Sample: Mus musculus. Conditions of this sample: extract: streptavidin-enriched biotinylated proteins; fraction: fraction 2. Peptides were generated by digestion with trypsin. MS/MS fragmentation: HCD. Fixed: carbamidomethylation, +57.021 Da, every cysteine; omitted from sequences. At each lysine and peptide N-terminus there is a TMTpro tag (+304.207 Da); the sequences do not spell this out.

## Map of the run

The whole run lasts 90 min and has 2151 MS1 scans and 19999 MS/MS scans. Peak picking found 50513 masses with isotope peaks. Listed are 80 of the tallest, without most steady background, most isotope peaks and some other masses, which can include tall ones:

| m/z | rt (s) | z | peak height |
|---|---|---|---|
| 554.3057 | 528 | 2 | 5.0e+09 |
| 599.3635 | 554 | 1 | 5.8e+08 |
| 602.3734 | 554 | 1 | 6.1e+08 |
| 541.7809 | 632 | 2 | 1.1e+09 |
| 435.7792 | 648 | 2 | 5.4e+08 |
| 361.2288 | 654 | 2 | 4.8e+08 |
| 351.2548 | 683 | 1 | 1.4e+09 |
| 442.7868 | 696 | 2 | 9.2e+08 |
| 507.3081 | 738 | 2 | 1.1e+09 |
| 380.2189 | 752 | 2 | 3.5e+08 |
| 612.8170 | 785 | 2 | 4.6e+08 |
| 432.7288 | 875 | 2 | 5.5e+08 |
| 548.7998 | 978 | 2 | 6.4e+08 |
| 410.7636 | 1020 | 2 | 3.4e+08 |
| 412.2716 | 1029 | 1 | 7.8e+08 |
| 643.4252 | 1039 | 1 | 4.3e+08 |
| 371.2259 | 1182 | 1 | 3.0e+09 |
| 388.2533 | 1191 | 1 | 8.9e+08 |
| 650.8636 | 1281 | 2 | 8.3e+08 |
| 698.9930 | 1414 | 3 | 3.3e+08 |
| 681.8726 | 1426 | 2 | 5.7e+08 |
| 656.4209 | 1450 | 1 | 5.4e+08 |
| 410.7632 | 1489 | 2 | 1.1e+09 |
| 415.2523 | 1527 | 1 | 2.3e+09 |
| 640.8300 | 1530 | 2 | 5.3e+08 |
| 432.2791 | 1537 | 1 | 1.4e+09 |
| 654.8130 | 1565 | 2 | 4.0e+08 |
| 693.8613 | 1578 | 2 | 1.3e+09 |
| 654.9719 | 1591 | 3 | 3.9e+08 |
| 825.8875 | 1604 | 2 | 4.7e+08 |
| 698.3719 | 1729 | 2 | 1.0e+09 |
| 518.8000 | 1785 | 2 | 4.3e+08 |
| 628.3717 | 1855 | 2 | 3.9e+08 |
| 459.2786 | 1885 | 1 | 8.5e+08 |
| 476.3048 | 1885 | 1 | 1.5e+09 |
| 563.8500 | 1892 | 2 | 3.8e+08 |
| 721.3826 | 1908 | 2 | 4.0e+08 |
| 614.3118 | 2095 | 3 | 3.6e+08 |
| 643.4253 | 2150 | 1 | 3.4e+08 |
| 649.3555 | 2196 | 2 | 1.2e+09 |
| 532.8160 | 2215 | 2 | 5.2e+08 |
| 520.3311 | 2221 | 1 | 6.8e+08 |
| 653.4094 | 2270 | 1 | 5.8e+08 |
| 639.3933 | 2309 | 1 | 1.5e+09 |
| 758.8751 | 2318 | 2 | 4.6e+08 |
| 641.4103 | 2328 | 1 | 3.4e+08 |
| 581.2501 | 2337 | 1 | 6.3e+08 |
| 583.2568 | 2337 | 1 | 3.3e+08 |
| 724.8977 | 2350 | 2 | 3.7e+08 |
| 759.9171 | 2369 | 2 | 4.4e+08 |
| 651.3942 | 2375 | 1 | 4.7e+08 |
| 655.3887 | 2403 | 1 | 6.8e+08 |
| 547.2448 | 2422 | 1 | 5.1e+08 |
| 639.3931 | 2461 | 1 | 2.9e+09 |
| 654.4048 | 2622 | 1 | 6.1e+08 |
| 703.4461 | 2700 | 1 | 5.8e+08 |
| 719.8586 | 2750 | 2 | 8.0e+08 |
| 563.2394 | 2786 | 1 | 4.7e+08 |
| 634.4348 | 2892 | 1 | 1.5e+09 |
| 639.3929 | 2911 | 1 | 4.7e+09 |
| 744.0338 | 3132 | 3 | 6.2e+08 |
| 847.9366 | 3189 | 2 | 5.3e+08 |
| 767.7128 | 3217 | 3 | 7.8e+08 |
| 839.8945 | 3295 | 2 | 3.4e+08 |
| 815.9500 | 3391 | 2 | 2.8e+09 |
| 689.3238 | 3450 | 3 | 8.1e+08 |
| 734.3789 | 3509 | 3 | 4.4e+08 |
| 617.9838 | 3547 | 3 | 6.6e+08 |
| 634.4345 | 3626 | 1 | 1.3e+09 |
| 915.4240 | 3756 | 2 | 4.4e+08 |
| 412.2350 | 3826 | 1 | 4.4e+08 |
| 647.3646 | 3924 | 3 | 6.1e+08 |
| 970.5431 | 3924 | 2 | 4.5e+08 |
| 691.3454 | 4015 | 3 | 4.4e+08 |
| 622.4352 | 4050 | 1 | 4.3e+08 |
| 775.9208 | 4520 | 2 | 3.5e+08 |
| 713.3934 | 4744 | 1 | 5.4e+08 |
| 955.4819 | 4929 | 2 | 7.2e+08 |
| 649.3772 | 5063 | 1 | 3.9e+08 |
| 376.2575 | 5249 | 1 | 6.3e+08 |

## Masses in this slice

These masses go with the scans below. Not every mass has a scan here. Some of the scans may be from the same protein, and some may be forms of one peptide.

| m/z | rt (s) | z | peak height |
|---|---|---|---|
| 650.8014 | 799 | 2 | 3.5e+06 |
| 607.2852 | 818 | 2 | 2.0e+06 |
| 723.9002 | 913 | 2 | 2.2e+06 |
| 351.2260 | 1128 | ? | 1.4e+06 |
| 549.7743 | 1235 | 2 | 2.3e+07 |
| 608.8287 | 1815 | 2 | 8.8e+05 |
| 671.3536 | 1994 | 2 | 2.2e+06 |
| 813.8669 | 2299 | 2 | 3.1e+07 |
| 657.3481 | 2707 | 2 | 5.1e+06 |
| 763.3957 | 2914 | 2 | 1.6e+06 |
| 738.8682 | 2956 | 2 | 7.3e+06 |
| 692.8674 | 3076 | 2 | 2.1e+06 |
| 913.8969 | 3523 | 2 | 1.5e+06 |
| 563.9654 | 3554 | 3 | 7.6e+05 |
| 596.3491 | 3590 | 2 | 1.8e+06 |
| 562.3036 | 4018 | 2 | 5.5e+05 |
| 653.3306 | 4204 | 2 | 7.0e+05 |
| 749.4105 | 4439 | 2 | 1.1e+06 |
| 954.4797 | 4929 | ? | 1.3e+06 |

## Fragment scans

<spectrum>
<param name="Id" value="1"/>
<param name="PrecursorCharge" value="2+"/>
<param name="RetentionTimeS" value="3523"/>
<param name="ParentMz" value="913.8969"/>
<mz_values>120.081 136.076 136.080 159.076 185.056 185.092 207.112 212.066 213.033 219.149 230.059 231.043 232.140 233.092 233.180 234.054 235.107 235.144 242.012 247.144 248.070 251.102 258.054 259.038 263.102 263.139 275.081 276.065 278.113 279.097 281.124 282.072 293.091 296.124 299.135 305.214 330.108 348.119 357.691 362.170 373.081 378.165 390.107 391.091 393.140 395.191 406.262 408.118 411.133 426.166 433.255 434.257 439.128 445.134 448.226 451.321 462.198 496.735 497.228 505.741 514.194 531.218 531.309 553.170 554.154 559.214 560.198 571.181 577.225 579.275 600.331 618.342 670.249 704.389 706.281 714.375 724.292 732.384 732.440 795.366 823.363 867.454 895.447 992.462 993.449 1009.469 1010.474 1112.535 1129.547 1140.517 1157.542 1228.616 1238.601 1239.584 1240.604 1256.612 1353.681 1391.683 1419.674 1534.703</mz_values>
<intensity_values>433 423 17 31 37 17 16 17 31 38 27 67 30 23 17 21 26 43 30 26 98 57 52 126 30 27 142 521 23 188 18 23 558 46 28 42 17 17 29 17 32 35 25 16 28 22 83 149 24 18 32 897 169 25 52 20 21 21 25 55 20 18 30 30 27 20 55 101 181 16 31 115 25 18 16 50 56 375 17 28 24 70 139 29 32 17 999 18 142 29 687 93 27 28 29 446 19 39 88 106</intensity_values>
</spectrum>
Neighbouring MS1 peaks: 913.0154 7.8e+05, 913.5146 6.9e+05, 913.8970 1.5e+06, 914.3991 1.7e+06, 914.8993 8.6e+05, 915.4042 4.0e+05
Fragment matches: imm(F) (120.081), imm(Y) (136.076), int. PS (185.092), int. FV-28 (219.149), int. DF-28 (235.107), int. VY-28 (235.144), int. FV (247.144), int. YD-28 (251.102), int. DF (263.102), int. VY (263.139), y2-18 (275.081), y2-17 (276.065), int. NY (278.113), int. YD (279.097), int. PSN-18 (281.124), y2 (293.091), int. PSN (299.135), tag ion (305.214), int. DFV (362.170), int. VYD (378.165), y3-18 (390.107), y3-17 (391.091), int. NYD (393.140), a1 (406.262), y3 (408.118), int. YDF (426.166), b1 (434.257), int. YDC (439.128), int. PSNY (462.198), b2 (531.309), y4-18 (553.170), y4-17 (554.154), y4 (571.181), int. PSNYD (577.225), b3-18 (600.331), b3 (618.342), y5 (670.249), a4 (704.389), b4-18 (714.375), int. PSNYDF (724.292), b4 (732.384), a5 (867.454), b5 (895.447), b6-18 (992.462), b6-17 (993.449), b6 (1010.474), a7 (1129.547), b7-17 (1140.517), b7 (1157.542), a8 (1228.616), b8-18 (1238.601), b8-17 (1239.584), b8 (1256.612), a9 (1391.683), b9 (1419.674), b10 (1534.703)
Top hit: EPSNYDFVYDCN
Chance of being right: 0.99
From: Engulfment and cell motility protein 1 (Elmo1, Q8BPU7)

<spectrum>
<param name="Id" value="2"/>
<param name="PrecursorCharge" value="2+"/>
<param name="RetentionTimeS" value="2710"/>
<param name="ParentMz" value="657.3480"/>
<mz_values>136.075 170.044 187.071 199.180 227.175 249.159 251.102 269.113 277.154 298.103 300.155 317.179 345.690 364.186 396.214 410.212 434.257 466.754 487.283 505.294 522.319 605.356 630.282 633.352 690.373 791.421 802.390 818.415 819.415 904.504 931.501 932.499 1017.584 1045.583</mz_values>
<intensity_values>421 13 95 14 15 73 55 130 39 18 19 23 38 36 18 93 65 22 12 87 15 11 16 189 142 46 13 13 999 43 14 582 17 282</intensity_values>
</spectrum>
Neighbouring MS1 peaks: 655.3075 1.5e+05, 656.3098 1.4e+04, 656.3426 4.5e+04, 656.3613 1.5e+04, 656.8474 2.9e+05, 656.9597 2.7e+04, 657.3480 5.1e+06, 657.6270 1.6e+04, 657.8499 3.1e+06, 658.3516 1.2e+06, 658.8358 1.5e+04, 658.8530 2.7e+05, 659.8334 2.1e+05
Fragment matches: imm(Y) (136.075), int. GE (187.071), int. IL-28 (199.180), int. IL (227.175), int. LY-28 (249.159), y2-18 (251.102), y2 (269.113), int. LY (277.154), int. GEI (300.155), y3-18 (364.186), b1 (434.257), b2-18 (487.283), b2 (505.294), a3 (605.356), b3 (633.352), b4 (690.373), a5 (791.421), b5-17 (802.390), b5 (819.415), a6 (904.504), b6 (932.499), a7 (1017.584), b7 (1045.583)
Top hit: EAQGEILYS
Chance of being right: 0.99
From: Succinate-semialdehyde dehydrogenase, mitochondrial (Aldh5a1, Q8BWF0)

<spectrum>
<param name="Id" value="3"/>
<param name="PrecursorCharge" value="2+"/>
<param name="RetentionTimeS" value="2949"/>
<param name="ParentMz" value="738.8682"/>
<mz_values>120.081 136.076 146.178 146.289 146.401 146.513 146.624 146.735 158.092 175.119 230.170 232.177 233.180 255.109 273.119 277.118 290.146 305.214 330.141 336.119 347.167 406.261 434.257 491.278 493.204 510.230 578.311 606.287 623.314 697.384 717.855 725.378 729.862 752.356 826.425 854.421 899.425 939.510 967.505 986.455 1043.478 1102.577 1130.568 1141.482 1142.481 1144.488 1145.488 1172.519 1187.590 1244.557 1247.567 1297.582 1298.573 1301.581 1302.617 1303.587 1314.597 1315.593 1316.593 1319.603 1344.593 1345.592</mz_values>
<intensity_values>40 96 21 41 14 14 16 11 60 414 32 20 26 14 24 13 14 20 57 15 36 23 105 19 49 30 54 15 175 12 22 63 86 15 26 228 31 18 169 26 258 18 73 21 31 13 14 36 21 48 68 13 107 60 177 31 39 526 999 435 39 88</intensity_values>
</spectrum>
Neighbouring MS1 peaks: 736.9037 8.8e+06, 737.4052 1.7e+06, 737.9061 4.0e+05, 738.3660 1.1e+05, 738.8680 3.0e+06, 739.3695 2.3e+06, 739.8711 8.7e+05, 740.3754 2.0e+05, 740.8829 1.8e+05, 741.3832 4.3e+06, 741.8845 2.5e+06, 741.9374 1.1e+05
Fragment matches: imm(F) (120.081), imm(Y) (136.076), y1-17 (158.092), y1 (175.119), y2-17 (273.119), int. FE (277.118), y2 (290.146), tag ion (305.214), y3-17 (330.141), int. YGD (336.119), y3 (347.167), a1 (406.261), b1 (434.257), b2 (491.278), y4-17 (493.204), y4 (510.230), b3 (578.311), y5-17 (606.287), y5 (623.314), a4 (697.384), b4 (725.378), precursor-18^2 (729.862), y6 (752.356), a5 (826.425), b5 (854.421), y7 (899.425), a6 (939.510), b6 (967.505), y8 (986.455), y9 (1043.478), a7 (1102.577), b7 (1130.568), b8 (1187.590), b9 (1302.617)
Top hit: EGSFELYGDR
Chance of being right: 0.99
From: Protein OSCP1 (Oscp1, Q8BHW2)

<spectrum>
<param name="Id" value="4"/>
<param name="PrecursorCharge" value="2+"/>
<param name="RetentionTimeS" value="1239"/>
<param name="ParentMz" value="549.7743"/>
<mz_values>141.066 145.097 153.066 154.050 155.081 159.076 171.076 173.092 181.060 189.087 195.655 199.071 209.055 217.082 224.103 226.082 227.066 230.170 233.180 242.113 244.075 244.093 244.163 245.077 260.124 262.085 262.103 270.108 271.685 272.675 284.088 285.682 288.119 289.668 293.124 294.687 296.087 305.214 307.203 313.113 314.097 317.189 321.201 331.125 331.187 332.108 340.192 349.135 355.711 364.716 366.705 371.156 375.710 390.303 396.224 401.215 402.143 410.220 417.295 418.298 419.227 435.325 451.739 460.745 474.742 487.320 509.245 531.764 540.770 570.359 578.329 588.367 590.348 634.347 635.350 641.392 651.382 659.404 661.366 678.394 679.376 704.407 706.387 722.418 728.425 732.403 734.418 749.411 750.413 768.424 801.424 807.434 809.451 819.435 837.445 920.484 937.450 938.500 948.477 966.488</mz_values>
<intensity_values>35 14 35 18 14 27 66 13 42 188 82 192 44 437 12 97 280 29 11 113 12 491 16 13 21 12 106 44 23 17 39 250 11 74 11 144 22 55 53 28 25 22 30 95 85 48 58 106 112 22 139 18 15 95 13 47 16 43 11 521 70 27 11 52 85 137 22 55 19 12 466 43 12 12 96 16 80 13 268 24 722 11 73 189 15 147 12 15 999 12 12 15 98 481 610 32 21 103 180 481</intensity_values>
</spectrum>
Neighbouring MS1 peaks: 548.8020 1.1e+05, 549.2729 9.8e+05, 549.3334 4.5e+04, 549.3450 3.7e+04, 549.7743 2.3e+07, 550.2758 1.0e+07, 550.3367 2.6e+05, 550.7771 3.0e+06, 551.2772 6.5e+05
Fragment matches: int. AS-18 (141.066), int. TA-28 (145.097), int. TA-18 (155.081), int. AS (159.076), int. TA (173.092), int. SE-28 (189.087), int. SE-18 (199.071), int. SE (217.082), int. TAS-18 (242.113), int. CT-18 (244.075), y2-18 (244.093), y2-17 (245.077), int. TAS (260.124), int. CT (262.085), y2 (262.103), int. ASE-18 (270.108), int. ASE (288.119), tag ion (305.214), y3-18 (331.125), y3-17 (332.108), y3 (349.135), a1 (390.303), b1 (418.298), precursor-18^2 (540.770), b2 (578.329), a3 (651.382), b3-18 (661.366), b3 (679.376), a4 (722.418), b4-18 (732.403), b4 (750.413), a5 (809.451), b5-18 (819.435), b5 (837.445), b6-18 (948.477), b6 (966.488)
Top hit: ICTASEN
Chance of being right: 0.99
From: Neuronal membrane glycoprotein M6-a (Gpm6a, P35802)

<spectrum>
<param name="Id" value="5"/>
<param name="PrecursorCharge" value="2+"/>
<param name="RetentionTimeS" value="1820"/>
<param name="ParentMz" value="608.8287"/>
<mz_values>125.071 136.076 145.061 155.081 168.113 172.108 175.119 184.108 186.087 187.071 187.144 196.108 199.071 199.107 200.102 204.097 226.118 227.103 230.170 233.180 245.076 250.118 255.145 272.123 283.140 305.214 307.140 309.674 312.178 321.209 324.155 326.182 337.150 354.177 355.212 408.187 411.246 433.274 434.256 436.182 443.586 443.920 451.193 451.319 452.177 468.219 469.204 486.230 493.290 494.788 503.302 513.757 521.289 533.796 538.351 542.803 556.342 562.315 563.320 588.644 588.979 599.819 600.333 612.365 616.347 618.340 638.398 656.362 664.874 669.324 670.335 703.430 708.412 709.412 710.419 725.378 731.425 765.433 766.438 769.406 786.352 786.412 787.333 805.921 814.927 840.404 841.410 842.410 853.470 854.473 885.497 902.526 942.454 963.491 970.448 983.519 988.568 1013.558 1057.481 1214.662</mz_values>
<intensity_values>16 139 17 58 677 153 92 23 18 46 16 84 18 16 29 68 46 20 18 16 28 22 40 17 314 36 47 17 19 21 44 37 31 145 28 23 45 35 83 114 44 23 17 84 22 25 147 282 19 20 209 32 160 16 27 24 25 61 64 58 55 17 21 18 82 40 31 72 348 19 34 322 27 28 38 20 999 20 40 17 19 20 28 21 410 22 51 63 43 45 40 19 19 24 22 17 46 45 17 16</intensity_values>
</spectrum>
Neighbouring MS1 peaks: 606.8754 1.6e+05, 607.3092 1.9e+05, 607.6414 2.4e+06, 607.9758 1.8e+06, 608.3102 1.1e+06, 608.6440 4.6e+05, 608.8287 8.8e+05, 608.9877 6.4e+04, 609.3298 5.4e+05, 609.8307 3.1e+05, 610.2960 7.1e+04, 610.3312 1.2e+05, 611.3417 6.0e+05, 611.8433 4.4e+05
Fragment matches: y2-18 (186.087), y2-17 (187.071), y2 (204.097), int. PGQ (283.140), tag ion (305.214), int. PGQA (354.177), b1 (434.256), y5-17 (469.204), y5 (486.230), a2 (493.290), b2 (521.289), precursor-18^2 (599.819), b3-18 (600.333), b3 (618.340), a4 (703.430), b4 (731.425), b6 (885.497), b7 (1013.558)
Top hit: ESPLPGQAN
Chance of being right: 0.99
From: Tumor protein p63-regulated gene 1-like protein (Tprg1l, Q9DBS2)

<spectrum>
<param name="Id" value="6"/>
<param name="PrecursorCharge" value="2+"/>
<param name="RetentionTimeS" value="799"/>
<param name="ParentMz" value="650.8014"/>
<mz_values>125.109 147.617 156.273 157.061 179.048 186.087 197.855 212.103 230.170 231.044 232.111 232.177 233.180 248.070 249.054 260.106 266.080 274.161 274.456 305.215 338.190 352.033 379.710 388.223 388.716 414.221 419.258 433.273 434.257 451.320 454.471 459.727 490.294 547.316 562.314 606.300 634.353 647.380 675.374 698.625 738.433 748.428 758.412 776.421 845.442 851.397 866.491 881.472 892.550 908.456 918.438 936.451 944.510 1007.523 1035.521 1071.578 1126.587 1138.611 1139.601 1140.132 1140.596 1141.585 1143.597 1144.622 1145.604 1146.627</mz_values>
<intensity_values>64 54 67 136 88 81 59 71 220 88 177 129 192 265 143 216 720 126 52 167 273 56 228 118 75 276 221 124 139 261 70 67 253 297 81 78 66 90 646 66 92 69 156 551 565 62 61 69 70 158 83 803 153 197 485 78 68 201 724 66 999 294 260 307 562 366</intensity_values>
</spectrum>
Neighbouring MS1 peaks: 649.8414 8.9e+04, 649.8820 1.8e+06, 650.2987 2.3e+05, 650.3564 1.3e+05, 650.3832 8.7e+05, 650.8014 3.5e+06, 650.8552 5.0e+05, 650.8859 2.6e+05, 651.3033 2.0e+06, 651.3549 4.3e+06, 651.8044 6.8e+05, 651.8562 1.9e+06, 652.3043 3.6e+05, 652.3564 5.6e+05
Fragment matches: y2-18 (248.070), y2 (266.080), tag ion (305.215), b1 (419.258), b2 (490.294), b3 (547.316), a4 (647.380), b4 (675.374), a5 (748.428), b5-18 (758.412), b5 (776.421), a6 (908.456), b6-18 (918.438), b6 (936.451), a7 (1007.523), b7 (1035.521)
Top hit: NAGQTCVCS
Chance of being right: 0.99
From: Succinate-semialdehyde dehydrogenase, mitochondrial (Aldh5a1, Q8BWF0)

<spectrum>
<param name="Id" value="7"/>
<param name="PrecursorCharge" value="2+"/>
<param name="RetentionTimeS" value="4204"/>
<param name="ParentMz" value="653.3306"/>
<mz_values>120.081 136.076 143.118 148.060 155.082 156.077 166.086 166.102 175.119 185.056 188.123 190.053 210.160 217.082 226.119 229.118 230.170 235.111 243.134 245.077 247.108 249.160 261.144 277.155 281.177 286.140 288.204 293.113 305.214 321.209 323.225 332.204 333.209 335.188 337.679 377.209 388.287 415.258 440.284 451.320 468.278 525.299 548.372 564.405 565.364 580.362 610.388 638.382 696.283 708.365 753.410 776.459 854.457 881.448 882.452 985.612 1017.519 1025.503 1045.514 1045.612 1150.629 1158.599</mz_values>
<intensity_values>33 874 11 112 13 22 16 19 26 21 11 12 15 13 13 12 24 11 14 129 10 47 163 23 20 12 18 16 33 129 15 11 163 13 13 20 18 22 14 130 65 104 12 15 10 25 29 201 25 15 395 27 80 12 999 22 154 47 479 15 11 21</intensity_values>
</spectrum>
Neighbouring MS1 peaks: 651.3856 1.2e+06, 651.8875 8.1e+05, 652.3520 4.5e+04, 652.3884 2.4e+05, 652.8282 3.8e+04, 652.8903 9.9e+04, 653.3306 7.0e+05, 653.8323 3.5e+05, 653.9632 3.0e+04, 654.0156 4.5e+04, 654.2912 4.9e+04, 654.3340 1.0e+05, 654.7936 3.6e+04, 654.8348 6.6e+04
Fragment matches: imm(Y) (136.076), y1 (148.060), int. DE-28 (217.082), int. ID (229.118), y2-18 (243.134), int. DE (245.077), int. YL-28 (249.160), y2 (261.144), int. YL (277.155), int. GID (286.140), int. EY (293.113), tag ion (305.214), a1 (440.284), b1 (468.278), b2 (525.299), a3 (610.388), b3 (638.382), b4 (753.410), a5 (854.457), b5 (882.452), a6 (1017.519), b6 (1045.514), b7 (1158.599)
Top hit: YGIDEYLE
Chance of being right: 0.99
From: Succinate-semialdehyde dehydrogenase, mitochondrial (Aldh5a1, Q8BWF0)

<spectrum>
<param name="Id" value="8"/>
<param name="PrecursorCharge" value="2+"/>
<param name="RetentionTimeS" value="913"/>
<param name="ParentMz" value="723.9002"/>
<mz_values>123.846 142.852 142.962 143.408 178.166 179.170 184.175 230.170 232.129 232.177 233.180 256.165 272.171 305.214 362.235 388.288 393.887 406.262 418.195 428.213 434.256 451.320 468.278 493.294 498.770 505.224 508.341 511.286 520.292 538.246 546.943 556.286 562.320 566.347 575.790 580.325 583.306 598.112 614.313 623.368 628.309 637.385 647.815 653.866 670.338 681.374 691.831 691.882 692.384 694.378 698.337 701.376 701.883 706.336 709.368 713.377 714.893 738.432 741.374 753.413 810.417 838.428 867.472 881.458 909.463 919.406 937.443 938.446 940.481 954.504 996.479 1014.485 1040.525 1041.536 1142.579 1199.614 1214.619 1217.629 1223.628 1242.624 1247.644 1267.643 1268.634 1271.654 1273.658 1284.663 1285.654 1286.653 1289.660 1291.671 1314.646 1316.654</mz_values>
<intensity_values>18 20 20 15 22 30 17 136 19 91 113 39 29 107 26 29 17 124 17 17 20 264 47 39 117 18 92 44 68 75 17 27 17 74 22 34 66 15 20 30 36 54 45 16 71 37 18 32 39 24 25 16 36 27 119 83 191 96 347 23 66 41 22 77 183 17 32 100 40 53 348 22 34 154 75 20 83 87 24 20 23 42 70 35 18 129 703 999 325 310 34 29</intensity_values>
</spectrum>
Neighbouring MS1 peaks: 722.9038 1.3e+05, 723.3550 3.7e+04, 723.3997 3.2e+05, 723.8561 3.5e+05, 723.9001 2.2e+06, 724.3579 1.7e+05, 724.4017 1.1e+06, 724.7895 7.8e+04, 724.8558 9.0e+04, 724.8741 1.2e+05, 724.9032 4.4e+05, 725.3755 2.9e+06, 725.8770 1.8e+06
Fragment matches: tag ion (305.214), b1 (406.262), y1 (451.320), b2 (493.294), b3-18 (562.320), y2 (566.347), b3 (580.325), y3 (637.385), a4 (681.374), b4 (709.368), precursor-18^2 (714.893), y4 (738.432), b5 (810.417), y5 (867.472), b6 (881.458), y6 (954.504), b7 (996.479), y7 (1041.536)
Top hit: TSSETADK
Chance of being right: 0.99
From: Calpain-7 (Capn7, Q9R1S8)

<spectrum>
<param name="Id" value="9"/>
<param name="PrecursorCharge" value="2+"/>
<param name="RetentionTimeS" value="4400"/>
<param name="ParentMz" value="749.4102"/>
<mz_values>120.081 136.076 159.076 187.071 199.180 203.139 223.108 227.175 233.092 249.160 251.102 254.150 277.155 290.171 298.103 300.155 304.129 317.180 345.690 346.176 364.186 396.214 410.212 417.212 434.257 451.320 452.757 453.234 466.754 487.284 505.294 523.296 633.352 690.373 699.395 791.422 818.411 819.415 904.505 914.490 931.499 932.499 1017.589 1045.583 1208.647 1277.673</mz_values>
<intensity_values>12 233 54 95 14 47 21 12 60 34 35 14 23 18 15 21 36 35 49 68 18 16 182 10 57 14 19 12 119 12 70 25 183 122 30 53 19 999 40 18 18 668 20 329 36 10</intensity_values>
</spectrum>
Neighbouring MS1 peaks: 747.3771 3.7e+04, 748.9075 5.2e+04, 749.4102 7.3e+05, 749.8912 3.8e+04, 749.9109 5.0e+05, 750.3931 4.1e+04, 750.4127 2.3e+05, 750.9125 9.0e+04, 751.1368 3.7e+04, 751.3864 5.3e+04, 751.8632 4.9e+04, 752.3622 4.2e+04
Relative to scan 2, this peptide measures about 184.12 Da heavier. Recurring here: scan 2's b1, b2, b3, b4, b5, b6 and b7. Moved by the same mass: scan 2's y2 to 453.234 (y4 here).
Fragment matches: imm(Y) (136.076), int. SA (159.076), int. GE (187.071), int. IL-28 (199.180), y2 (203.139), int. YS-28 (223.108), int. IL (227.175), int. YS-18 (233.092), int. LY-28 (249.160), int. YS (251.102), int. LY (277.155), y3 (290.171), int. GEI (300.155), int. LYS-18 (346.176), int. LYS (364.186), b1 (434.257), y4 (453.234), b2-18 (487.284), b2 (505.294), b3 (633.352), b4 (690.373), a5 (791.422), b5 (819.415), a6 (904.505), b6-18 (914.490), b6 (932.499), a7 (1017.589), b7 (1045.583), b8 (1208.647), b9-18 (1277.673)
Top hit: EAQGEILYSAL
Chance of being right: 0.99
From: Succinate-semialdehyde dehydrogenase, mitochondrial (Aldh5a1, Q8BWF0)

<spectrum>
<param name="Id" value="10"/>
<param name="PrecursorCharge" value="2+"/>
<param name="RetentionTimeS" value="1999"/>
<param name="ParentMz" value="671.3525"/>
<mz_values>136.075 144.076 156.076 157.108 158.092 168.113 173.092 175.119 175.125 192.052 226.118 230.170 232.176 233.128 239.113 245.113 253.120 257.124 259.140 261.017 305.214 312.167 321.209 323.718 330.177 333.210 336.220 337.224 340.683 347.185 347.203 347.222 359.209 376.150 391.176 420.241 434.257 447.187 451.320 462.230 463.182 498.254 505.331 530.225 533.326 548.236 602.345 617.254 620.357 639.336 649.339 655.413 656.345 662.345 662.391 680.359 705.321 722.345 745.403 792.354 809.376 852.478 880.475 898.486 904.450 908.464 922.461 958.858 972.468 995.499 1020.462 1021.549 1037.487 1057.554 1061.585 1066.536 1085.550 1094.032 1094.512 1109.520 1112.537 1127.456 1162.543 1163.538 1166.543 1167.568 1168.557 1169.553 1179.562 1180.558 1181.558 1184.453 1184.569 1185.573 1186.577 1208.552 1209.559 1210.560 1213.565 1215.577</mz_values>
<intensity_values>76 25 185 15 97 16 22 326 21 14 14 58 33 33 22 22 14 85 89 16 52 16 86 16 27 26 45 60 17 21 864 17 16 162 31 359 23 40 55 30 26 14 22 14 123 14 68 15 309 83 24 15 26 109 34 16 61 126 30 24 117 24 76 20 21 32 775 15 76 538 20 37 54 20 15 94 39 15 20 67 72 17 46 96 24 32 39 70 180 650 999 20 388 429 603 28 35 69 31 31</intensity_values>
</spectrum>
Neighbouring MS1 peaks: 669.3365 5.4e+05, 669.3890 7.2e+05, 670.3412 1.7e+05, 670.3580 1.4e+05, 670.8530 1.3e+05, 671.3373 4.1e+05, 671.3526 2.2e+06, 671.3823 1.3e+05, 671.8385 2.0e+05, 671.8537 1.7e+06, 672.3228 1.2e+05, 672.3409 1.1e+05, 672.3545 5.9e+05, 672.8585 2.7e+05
Fragment matches: imm(Y) (136.075), y1-18 (157.108), y1-17 (158.092), int. AT (173.092), y1 (175.119), y2-17 (259.140), tag ion (305.214), y3-17 (330.177), y3 (347.203), int. PYD (376.150), b1 (420.241), int. PYDA (447.187), y4 (462.230), int. SPYD (463.182), a2 (505.331), b2 (533.326), int. PYDAT (548.236), b3-18 (602.345), b3 (620.357), precursor-18^2 (662.345), y6-17 (705.321), y6 (722.345), y7-17 (792.354), y7 (809.376), a5 (852.478), b5 (880.475), y8-18 (904.450), y8 (922.461), b6 (995.499), b7 (1066.536)
Top hit: DISPYDATR
Chance of being right: 0.99
From: Tyrosine-protein phosphatase non-receptor type 4 (Ptpn4, Q9WU22)

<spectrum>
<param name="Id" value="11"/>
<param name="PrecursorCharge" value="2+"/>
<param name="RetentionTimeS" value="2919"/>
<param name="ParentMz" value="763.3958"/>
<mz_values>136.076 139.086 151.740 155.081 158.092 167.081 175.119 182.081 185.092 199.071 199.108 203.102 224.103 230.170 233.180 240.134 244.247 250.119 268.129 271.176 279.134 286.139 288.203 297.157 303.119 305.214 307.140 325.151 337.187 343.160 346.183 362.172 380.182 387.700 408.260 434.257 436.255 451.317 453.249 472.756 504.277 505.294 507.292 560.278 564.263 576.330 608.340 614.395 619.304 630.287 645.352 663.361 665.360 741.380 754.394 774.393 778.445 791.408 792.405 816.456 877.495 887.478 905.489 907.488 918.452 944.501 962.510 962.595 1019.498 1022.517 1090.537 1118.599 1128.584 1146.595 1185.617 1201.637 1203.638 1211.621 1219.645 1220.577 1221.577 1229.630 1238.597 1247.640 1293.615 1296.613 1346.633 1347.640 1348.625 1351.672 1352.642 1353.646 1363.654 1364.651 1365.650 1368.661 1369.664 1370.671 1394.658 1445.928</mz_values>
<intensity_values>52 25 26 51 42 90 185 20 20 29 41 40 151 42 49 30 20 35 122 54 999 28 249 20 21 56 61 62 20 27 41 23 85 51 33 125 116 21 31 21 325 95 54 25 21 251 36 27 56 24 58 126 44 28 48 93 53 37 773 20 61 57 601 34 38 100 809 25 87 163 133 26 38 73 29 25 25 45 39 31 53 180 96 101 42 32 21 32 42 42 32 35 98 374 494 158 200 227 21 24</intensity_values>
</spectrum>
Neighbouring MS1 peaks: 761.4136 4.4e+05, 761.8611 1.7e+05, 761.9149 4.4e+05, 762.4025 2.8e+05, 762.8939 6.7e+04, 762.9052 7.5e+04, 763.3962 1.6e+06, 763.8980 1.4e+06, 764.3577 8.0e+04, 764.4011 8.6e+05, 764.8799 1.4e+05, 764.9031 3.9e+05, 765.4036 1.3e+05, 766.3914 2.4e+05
Fragment matches: y1-17 (158.092), y1 (175.119), y2-17 (271.176), y2 (288.203), tag ion (305.214), a1 (408.260), b1 (436.255), y4 (504.277), b2 (507.292), b3 (608.340), y5 (619.304), b4 (665.360), precursor-18^2 (754.394), b5 (778.445), b6 (907.488), y8 (918.452), y9 (1019.498), b7 (1022.517), y10 (1090.537), b9-18 (1220.577), b9 (1238.597), b10 (1351.672)
Top hit: MATGIEDSELR
Chance of being right: 0.99
From: Cullin-4A (Cul4a, Q3TCH7)

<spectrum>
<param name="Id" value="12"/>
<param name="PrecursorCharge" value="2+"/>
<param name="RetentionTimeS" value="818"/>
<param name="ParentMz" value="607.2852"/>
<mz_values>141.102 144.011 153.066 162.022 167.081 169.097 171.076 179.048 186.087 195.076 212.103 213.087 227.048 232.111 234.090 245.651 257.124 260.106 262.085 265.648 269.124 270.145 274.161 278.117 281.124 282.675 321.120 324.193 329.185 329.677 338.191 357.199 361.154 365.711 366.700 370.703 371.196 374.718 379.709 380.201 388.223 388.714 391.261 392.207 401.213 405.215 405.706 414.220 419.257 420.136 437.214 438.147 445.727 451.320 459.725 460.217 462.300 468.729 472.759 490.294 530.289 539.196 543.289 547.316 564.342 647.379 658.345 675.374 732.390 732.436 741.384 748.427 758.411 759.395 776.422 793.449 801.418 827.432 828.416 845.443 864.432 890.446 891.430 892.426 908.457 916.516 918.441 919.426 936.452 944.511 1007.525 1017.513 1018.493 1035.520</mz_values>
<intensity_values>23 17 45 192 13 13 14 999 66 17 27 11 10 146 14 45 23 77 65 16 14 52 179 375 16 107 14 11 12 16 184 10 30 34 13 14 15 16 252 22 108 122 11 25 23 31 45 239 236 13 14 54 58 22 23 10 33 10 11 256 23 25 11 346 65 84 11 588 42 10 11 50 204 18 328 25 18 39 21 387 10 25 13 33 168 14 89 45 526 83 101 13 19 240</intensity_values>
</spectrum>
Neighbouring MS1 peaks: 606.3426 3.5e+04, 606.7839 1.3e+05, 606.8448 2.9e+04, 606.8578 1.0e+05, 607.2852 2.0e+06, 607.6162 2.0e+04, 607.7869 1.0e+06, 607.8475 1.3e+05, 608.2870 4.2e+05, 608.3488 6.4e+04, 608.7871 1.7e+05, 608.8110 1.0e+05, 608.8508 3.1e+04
Compared with scan 6, the neutral mass is about 87.03 Da lighter. Recurring here: scan 6's b1, b2, b3, b4, b5, b6 and b7. Shifted by that mass: scan 6's y2 to 179.048 (y1 here).
Fragment matches: y1 (179.048), int. GQ (186.087), int. TC-28 (234.090), int. AGQ (257.124), y2-18 (260.106), int. TC (262.085), y2 (278.117), int. TCV (361.154), a1 (391.261), b1 (419.257), y3-18 (420.136), y3 (438.147), a2 (462.300), b2 (490.294), b3-17 (530.289), y4 (539.196), b3 (547.316), a4 (647.379), b4-17 (658.345), b4 (675.374), a5 (748.427), b5-18 (758.411), b5-17 (759.395), b5 (776.422), a6 (908.457), b6-18 (918.441), b6-17 (919.426), b6 (936.452), a7 (1007.525), b7-18 (1017.513), b7-17 (1018.493), b7 (1035.520)
Top hit: NAGQTCVC
Chance of being right: 0.99
From: Succinate-semialdehyde dehydrogenase, mitochondrial (Aldh5a1, Q8BWF0)

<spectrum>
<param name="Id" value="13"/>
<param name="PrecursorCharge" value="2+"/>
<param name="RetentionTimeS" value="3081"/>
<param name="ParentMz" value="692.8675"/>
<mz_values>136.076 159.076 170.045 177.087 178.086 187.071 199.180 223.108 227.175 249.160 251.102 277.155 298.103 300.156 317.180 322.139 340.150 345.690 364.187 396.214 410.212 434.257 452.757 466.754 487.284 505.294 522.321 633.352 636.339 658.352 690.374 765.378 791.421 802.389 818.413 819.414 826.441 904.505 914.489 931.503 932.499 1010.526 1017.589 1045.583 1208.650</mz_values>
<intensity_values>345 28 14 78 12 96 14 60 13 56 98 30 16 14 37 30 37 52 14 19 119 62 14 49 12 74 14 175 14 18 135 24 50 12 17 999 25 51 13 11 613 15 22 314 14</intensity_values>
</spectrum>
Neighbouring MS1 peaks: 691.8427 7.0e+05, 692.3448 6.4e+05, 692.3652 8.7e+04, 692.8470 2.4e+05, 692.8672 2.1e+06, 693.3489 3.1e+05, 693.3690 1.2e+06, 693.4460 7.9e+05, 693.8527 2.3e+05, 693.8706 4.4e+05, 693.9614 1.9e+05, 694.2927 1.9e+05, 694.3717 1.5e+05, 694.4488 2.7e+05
Against scan 2, the neutral mass is about 71.04 Da heavier. The peaks in common include that scan's b1, b2, b3, b4, b5, b6 and b7. Moved by the same mass: that scan's y2 to 340.150 (y3 here).
Fragment matches: imm(Y) (136.076), y2-18 (159.076), y2 (177.087), int. GE (187.071), int. IL-28 (199.180), int. YS-28 (223.108), int. IL (227.175), int. LY-28 (249.160), int. YS (251.102), int. LY (277.155), int. GEI (300.156), y3-18 (322.139), y3 (340.150), int. LYS (364.187), b1 (434.257), b2-18 (487.284), b2 (505.294), b3 (633.352), b4 (690.374), a5 (791.421), b5-17 (802.389), b5 (819.414), a6 (904.505), b6-18 (914.489), b6 (932.499), a7 (1017.589), b7 (1045.583), b8 (1208.650)
Top hit: EAQGEILYSA
Chance of being right: 0.99
From: Succinate-semialdehyde dehydrogenase, mitochondrial (Aldh5a1, Q8BWF0)

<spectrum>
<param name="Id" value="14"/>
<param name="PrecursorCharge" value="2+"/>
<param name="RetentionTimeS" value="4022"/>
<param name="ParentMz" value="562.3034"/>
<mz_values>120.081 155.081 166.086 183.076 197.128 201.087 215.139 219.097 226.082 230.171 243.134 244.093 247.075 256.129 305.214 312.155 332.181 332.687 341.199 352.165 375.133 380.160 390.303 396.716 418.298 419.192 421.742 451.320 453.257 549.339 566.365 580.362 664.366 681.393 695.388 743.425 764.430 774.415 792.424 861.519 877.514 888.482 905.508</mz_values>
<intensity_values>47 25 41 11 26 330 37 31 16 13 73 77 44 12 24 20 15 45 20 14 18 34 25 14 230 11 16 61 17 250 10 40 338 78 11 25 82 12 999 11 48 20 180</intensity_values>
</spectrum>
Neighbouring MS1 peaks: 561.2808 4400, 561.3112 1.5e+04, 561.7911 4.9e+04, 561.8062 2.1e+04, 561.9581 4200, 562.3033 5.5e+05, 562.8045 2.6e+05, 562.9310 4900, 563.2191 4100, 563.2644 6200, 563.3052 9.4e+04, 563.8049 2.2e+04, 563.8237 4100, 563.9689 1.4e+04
Fragment matches: y2-18 (201.087), int. LE-28 (215.139), y2 (219.097), int. LE (243.134), int. DQ (244.093), int. MD (247.075), tag ion (305.214), y3 (332.181), int. MDQ (375.133), a1 (390.303), b1 (418.298), b2 (549.339), b3 (664.366), a4 (764.430), b4-18 (774.415), b4 (792.424), a5 (877.514), b5-17 (888.482), b5 (905.508)
Top hit: LMDQLEA
Chance of being right: 0.98
From: Vacuolar protein sorting-associated protein VTA1 homolog (Vta1, Q9CR26)

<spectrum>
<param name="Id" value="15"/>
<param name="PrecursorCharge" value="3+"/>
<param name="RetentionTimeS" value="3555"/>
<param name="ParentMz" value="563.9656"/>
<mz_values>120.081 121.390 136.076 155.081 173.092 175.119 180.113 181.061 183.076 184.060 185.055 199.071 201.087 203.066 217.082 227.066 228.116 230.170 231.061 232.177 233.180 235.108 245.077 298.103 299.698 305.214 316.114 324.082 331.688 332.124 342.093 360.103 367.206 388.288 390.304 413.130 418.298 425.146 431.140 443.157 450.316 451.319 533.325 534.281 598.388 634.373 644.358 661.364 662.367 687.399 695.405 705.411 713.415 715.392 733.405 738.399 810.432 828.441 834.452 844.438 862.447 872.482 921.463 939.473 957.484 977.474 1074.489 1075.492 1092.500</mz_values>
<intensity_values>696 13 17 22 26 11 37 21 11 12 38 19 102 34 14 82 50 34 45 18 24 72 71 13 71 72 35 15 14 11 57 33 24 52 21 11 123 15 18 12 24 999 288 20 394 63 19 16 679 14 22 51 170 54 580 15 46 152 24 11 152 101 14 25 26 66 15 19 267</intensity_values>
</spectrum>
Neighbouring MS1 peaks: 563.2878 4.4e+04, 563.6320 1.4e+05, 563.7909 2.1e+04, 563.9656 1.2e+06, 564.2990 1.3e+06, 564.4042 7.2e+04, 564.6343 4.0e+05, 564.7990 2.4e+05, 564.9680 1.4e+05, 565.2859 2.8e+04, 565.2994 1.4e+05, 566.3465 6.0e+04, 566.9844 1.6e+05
Fragment matches: imm(F) (120.081), int. EA-28 (173.092), int. EA-18 (183.076), int. EA (201.087), int. DD-28 (203.066), int. DE-28 (217.082), int. DE-18 (227.066), int. DD (231.061), int. DE (245.077), int. DEA-18 (298.103), y2^2 (299.698), tag ion (305.214), int. DEA (316.114), int. EDD-18 (342.093), int. EDD (360.103), a1 (390.304), b1 (418.298), int. AEDD (431.140), y1 (451.319), b2 (533.325), y2 (598.388), a3 (634.373), b3-18 (644.358), b3 (662.367), y3-18 (695.405), a4 (705.411), y3 (713.415), b4-18 (715.392), b4 (733.405), y4-18 (810.432), y4 (828.441), a5 (834.452), b5-18 (844.438), b5 (862.447), y5-18 (939.473), y5 (957.484), b6 (977.474), b7-18 (1074.489), b7-18 iso1 (1075.492), b7 (1092.500)
Top hit: LDEAEDDFK
Chance of being right: 0.99
From: DnaJ homolog subfamily C member 3 (Dnajc3, Q91YW3)

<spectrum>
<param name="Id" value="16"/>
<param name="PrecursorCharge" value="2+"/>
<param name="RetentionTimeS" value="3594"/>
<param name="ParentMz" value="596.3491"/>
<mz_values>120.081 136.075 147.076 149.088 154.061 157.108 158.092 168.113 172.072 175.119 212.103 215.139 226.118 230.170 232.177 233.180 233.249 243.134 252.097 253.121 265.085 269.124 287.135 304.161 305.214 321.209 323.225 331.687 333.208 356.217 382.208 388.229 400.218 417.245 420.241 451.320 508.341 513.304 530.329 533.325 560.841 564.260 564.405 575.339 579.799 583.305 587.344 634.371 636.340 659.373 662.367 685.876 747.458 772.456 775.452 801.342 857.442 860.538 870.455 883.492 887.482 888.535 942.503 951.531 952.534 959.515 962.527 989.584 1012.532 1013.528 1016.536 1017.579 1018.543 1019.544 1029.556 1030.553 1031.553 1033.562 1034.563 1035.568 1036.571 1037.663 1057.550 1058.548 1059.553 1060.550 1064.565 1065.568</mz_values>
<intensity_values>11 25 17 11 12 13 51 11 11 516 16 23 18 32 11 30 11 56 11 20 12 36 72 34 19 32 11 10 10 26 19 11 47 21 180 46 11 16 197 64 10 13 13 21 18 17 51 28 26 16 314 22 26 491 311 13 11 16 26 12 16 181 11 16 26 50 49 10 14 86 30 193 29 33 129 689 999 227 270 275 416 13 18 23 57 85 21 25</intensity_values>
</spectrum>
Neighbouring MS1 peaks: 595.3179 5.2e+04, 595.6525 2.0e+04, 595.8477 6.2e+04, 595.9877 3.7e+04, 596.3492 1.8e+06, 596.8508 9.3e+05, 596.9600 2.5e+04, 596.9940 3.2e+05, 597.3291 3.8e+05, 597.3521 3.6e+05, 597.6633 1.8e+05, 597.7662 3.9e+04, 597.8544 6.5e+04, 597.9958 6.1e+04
Fragment matches: y1-18 (157.108), y1-17 (158.092), y1 (175.119), y2-17 (287.135), y2 (304.161), tag ion (305.214), int. LEL (356.217), y3-17 (400.218), y3 (417.245), b1 (420.241), y4-17 (513.304), y4 (530.329), b2 (533.325), precursor-18^2 (587.344), a3 (634.371), y5 (659.373), b3 (662.367), a4 (747.458), y6 (772.456), b4 (775.452), a5 (860.538), b5 (888.535), a6 (989.584), b6 (1017.579)
Top hit: DLELLER
Chance of being right: 0.99
From: Son of sevenless homolog 2 (Sos2, Q02384)

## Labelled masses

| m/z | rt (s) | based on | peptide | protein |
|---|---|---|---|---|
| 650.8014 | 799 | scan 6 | NAGQTCVCS | Aldh5a1 |
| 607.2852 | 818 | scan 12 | NAGQTCVC | Aldh5a1 |
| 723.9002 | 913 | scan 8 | TSSETADK | Capn7 |
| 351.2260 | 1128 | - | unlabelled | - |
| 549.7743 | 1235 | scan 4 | ICTASEN | Gpm6a |
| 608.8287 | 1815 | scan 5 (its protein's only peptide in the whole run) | ESPLPGQAN | Tprg1l (rests on one peptide) |
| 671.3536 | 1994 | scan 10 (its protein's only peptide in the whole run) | DISPYDATR | Ptpn4 (rests on one peptide) |
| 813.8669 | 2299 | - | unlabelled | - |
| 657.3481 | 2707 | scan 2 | EAQGEILYS | Aldh5a1 |
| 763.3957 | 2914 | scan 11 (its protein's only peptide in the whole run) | MATGIEDSELR | Cul4a (rests on one peptide) |
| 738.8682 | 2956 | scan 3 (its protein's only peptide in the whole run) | EGSFELYGDR | Oscp1 (rests on one peptide) |
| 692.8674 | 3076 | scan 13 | EAQGEILYSA | Aldh5a1 |
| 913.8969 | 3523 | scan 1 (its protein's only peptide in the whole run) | EPSNYDFVYDCN | Elmo1 (rests on one peptide) |
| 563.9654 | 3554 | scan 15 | LDEAEDDFK | Dnajc3 |
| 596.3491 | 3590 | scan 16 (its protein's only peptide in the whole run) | DLELLER | Sos2 (rests on one peptide) |
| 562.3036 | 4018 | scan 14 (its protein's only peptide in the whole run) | LMDQLEA | Vta1 (rests on one peptide) |
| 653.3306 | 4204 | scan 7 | YGIDEYLE | Aldh5a1 |
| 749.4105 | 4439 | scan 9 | EAQGEILYSAL | Aldh5a1 |
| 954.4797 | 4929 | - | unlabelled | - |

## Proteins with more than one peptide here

- Scans 2, 6, 7, 9, 12 and 13: 6 peptides of Succinate-semialdehyde dehydrogenase, mitochondrial (Aldh5a1, Q8BWF0). These scans cover residues 140-150, 323-331 and 507-514 of its 523 residues.